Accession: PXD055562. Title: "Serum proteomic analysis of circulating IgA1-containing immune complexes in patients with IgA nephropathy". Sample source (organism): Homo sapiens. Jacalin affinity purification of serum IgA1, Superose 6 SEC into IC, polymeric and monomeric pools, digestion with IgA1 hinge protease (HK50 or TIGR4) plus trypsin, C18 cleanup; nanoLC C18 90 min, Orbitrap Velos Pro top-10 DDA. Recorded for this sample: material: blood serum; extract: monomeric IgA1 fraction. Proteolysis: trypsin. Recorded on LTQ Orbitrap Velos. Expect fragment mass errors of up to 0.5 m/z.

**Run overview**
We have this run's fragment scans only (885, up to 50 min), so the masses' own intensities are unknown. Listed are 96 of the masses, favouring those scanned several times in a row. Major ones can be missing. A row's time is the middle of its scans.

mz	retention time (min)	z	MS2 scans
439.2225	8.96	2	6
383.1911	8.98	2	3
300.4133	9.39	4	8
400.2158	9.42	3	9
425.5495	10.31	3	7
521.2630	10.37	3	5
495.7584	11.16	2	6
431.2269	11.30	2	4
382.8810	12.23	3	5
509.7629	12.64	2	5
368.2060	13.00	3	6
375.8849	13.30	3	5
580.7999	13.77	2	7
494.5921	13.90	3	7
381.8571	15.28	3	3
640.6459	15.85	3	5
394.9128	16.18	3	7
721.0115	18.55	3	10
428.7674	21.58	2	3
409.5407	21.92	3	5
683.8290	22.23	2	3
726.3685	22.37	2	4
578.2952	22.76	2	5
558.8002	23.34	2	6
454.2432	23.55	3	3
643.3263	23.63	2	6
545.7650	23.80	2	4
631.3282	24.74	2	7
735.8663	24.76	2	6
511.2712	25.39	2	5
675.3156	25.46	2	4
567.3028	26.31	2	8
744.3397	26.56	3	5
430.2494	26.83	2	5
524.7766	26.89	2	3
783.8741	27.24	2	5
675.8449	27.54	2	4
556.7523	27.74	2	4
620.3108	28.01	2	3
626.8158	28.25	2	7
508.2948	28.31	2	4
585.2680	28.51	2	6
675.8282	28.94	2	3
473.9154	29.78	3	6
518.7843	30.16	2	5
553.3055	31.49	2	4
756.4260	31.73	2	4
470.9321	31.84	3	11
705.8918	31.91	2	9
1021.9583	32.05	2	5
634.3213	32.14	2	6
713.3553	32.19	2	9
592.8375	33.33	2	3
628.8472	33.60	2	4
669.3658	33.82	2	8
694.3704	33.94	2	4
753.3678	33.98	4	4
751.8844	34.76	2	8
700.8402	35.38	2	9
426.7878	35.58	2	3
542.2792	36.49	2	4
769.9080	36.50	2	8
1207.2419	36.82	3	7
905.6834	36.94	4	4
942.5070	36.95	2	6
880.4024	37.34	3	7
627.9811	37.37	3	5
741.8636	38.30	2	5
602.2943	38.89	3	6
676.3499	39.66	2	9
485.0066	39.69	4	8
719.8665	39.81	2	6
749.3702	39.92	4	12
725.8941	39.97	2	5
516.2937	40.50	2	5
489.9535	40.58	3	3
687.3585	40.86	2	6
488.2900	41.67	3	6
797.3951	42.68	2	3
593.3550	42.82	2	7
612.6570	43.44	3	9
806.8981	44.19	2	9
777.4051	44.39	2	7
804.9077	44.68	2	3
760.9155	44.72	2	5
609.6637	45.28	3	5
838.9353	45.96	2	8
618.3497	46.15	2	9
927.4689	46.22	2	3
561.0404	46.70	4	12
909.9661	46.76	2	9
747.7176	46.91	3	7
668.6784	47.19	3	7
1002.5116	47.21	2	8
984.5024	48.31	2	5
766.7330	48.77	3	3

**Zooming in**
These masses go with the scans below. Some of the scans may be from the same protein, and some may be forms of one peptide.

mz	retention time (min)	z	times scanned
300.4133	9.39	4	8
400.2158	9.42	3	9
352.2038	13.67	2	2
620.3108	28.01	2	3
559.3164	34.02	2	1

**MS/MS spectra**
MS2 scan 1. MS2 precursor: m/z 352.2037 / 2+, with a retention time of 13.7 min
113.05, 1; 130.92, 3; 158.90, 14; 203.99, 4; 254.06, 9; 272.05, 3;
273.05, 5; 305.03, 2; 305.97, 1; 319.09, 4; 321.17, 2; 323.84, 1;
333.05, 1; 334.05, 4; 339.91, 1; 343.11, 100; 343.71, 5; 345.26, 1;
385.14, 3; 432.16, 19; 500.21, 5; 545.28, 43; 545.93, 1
Candidates:
  ASIDKGL (0.30)
  something else (0.70)
Peak assignments: 432.16 (y(4)), 545.28 (y(5)), 273.05 (y(5) 2+), 158.90 (b(2)), 272.05 (b(3)), 254.06 (b(3)-H2O), 130.92 (a(2)), 343.11 (prec-H2O 2+)

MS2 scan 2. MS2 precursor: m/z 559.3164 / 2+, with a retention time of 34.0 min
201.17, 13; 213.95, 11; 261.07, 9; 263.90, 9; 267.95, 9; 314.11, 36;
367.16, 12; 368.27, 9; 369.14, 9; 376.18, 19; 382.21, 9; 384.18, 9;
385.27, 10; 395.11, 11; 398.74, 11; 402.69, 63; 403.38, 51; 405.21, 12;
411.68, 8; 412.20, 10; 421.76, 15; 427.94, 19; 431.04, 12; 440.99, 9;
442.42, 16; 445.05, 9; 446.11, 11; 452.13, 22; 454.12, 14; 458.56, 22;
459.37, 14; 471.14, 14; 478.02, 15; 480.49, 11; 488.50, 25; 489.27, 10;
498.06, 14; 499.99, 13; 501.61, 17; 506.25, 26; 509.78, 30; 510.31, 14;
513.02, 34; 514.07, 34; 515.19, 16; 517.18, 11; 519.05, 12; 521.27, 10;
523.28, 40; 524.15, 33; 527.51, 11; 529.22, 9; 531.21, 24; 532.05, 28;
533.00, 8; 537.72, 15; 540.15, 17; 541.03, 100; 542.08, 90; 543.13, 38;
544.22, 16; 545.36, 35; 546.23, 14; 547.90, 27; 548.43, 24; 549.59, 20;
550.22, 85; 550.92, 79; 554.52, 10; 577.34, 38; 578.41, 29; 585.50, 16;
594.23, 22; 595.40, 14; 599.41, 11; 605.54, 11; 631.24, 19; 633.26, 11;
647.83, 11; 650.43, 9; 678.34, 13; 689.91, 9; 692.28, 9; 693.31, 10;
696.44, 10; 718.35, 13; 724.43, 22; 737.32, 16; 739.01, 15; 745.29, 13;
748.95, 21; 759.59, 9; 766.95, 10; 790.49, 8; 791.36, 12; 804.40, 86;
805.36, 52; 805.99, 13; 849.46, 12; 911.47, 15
Candidates: no peptide assigned

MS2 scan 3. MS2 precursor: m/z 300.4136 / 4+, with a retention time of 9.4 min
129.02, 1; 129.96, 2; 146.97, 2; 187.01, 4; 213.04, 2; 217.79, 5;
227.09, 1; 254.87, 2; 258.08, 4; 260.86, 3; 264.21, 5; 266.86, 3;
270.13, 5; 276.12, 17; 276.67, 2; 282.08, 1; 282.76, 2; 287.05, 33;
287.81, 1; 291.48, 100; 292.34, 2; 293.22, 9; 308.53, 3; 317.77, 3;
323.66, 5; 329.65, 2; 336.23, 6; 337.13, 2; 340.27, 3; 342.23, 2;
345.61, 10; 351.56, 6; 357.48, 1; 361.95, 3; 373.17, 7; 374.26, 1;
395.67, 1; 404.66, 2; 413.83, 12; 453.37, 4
Candidates: no reliable match

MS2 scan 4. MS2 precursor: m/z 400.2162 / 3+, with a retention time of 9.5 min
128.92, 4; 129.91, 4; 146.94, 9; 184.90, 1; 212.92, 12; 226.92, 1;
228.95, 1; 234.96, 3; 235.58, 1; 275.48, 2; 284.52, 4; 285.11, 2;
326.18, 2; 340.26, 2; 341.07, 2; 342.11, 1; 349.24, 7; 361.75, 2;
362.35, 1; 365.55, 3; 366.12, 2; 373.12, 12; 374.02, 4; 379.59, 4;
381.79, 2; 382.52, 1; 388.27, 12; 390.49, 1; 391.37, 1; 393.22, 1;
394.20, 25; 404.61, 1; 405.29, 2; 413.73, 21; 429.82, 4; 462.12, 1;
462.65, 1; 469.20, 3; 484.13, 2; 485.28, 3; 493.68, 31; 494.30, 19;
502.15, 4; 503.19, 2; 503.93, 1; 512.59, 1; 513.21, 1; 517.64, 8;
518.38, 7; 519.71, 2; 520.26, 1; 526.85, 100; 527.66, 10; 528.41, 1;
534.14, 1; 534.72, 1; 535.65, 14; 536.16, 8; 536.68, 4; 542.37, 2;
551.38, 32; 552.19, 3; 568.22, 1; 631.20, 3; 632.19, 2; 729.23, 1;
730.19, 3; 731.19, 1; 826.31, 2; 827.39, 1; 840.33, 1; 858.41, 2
Candidates:
  EVLGPDSKPEK (0.35)
  SFVAYEELIK (0.30)
  something else (0.35)
Peak assignments, taking the likeliest candidate: 146.94 (y(1)), 373.12 (y(3)), 535.65 (y(10) 2+), 413.73 (b(8) 2+), 526.85 (b(10) 2+), 394.20 (prec-H2O 3+)

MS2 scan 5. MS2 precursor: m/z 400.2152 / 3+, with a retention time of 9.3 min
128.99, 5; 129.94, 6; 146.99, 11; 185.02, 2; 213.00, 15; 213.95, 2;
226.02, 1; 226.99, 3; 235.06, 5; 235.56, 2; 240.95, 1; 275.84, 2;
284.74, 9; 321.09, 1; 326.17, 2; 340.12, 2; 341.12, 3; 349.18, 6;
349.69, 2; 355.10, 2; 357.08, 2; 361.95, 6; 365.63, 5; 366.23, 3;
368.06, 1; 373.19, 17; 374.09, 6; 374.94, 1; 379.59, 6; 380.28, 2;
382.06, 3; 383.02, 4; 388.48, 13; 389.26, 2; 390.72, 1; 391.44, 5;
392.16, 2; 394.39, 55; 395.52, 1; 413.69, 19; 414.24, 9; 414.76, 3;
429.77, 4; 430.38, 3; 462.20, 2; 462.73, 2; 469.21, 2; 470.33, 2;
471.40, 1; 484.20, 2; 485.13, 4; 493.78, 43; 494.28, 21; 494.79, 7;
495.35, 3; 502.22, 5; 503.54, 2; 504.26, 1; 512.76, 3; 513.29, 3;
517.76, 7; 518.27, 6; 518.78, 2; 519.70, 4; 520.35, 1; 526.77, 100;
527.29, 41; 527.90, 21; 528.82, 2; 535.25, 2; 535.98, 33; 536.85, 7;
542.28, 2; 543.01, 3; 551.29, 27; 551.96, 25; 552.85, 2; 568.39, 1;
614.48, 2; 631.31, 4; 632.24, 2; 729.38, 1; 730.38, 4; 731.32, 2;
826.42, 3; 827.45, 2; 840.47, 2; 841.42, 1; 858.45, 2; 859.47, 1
Candidates:
  FIESAYDIIK (0.30)
  SFVAYEELIK (0.15)
  something else (0.55)
Peak assignments, taking the likeliest candidate: 146.99 (y(1)), 373.19 (y(3)), 826.42 (b(7)), 413.69 (b(7) 2+), 526.77 (b(9) 2+ or y(9) 2+), 394.39 (prec-H2O 3+), 827.45 (b(7) isotope)

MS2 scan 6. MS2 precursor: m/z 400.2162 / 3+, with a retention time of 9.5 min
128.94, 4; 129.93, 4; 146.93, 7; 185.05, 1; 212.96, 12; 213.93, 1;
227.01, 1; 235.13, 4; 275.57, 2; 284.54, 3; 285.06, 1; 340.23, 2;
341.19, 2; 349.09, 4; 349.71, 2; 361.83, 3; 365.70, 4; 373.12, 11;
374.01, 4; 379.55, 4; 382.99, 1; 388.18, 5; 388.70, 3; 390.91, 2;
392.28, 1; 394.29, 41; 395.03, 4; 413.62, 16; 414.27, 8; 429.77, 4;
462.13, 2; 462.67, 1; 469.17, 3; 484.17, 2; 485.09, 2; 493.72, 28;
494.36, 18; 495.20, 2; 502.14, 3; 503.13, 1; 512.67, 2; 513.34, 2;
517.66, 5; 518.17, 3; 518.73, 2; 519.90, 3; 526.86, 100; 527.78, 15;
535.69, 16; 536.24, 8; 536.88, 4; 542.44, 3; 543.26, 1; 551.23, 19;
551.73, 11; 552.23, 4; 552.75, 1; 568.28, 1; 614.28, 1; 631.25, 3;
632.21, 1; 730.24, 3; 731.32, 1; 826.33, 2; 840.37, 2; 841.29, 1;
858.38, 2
Candidates:
  SFVAYEELIK (0.35)
  something else (0.65)
Peak assignments: 373.12 (y(3)), 631.25 (y(5)), 235.13 (b(2)), 413.62 (b(7) 2+), 526.86 (b(9) 2+), 394.29 (prec-H2O 3+), 374.01 (y(3) isotope), 632.21 (y(5) isotope)

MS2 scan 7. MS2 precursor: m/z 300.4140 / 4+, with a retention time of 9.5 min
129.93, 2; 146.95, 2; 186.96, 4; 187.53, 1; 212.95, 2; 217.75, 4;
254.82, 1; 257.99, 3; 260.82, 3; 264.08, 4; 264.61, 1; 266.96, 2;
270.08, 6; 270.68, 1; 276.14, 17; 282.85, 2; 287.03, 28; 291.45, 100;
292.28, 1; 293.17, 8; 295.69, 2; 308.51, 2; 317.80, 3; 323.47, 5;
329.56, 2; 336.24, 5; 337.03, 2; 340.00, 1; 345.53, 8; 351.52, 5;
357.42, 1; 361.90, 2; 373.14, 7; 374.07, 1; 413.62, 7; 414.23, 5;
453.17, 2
Candidates: unidentified

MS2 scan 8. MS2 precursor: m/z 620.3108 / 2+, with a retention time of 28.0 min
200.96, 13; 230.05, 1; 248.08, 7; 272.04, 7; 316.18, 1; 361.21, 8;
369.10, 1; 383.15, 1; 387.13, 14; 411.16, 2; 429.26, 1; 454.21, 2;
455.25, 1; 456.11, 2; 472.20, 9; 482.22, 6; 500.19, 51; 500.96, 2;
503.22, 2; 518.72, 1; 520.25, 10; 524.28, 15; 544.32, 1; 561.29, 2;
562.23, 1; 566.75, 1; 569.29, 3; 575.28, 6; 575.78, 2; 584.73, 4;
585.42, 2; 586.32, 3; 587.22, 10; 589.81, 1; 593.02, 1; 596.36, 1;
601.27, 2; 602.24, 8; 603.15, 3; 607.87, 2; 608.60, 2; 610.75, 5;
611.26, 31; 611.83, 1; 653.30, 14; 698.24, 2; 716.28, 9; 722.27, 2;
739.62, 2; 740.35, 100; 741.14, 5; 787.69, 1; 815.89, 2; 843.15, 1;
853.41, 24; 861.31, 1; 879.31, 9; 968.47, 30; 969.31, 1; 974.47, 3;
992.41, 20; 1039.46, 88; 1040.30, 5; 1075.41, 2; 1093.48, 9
Candidates:
  DLTGELEYATK (0.35)
  something else (0.65)
Peak assignments: 248.08 (y(2)), 482.22 (y(4)), 853.41 (y(7)), 387.13 (b(4)), 992.41 (b(9)), 1093.48 (b(10)), 740.35 (b(7)-H2O), 974.47 (b(9)-H2O), 1075.41 (b(10)-H2O), 200.96 (a(2)), 601.27 (a(6))

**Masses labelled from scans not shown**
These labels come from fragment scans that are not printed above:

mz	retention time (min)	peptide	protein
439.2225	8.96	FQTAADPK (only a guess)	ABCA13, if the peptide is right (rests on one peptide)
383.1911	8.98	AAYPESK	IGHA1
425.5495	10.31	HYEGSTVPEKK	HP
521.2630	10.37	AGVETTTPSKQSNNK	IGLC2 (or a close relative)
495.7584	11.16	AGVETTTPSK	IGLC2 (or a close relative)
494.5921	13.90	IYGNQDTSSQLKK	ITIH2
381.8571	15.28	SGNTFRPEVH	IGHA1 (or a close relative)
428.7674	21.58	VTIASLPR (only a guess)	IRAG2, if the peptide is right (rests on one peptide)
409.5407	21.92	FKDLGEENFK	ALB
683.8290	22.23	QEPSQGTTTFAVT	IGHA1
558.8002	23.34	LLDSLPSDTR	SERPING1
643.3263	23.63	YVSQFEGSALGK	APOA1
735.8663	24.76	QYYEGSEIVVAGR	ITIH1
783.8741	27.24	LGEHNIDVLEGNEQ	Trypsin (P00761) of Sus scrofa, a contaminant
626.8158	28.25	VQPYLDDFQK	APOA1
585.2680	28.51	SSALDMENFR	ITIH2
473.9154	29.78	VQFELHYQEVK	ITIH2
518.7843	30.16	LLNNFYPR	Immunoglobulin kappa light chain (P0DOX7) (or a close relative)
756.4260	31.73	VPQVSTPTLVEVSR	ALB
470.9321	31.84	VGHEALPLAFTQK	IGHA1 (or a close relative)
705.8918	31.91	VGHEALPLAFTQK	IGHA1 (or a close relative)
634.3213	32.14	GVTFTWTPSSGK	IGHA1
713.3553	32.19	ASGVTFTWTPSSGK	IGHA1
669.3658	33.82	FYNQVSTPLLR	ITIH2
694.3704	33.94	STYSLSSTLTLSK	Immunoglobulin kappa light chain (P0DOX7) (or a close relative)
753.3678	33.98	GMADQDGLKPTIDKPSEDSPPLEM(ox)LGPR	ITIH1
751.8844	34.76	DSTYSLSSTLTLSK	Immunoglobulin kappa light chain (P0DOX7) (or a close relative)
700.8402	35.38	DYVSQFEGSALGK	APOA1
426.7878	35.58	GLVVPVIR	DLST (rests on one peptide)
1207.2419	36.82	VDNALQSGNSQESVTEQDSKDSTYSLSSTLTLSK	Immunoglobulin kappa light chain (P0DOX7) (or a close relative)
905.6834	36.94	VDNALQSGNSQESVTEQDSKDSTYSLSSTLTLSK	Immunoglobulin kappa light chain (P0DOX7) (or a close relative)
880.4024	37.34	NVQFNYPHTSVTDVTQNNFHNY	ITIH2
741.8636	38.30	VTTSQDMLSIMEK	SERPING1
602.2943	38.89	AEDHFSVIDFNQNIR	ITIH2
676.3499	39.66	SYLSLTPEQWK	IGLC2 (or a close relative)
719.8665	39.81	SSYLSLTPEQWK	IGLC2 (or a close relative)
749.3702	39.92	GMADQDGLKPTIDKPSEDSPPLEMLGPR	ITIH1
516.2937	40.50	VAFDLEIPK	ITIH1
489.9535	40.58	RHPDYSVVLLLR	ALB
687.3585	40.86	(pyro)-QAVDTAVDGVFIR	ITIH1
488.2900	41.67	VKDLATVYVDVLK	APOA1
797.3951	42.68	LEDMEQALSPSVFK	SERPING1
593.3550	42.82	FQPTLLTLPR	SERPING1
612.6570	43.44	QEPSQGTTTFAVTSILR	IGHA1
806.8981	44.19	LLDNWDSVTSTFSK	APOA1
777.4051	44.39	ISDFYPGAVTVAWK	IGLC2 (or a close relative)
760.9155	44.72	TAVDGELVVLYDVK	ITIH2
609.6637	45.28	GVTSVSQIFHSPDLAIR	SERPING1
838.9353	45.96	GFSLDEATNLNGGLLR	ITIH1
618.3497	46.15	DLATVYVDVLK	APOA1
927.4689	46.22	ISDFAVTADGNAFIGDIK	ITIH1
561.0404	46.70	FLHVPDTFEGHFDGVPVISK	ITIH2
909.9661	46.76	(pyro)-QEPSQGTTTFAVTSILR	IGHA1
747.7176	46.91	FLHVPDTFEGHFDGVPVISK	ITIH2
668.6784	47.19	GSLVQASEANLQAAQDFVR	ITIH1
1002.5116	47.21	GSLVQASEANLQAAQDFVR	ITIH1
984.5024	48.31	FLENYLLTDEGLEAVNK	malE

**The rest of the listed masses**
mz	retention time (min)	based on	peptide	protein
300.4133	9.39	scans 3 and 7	unlabelled	-
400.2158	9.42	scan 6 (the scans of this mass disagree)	SFVAYEELIK (only a guess)	-
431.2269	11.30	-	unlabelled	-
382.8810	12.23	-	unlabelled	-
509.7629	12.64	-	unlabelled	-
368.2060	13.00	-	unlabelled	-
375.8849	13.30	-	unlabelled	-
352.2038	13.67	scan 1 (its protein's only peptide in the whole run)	ASIDKGL (only a guess)	KIF21B, if the peptide is right (rests on one peptide)
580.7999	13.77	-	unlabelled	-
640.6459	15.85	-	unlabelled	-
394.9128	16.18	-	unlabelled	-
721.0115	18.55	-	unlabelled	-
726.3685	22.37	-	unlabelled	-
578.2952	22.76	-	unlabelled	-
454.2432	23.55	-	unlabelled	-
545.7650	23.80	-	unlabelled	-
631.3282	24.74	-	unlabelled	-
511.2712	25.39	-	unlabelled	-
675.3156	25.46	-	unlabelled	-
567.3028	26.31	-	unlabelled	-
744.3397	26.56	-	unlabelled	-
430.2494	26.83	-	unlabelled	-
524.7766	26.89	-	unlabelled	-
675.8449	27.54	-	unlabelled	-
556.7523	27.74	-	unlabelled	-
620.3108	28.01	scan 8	DLTGELEYATK (only a guess)	-
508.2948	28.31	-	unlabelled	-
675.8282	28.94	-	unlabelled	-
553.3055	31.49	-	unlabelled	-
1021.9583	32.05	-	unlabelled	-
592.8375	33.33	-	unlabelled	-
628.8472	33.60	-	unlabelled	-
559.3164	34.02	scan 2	unlabelled	-
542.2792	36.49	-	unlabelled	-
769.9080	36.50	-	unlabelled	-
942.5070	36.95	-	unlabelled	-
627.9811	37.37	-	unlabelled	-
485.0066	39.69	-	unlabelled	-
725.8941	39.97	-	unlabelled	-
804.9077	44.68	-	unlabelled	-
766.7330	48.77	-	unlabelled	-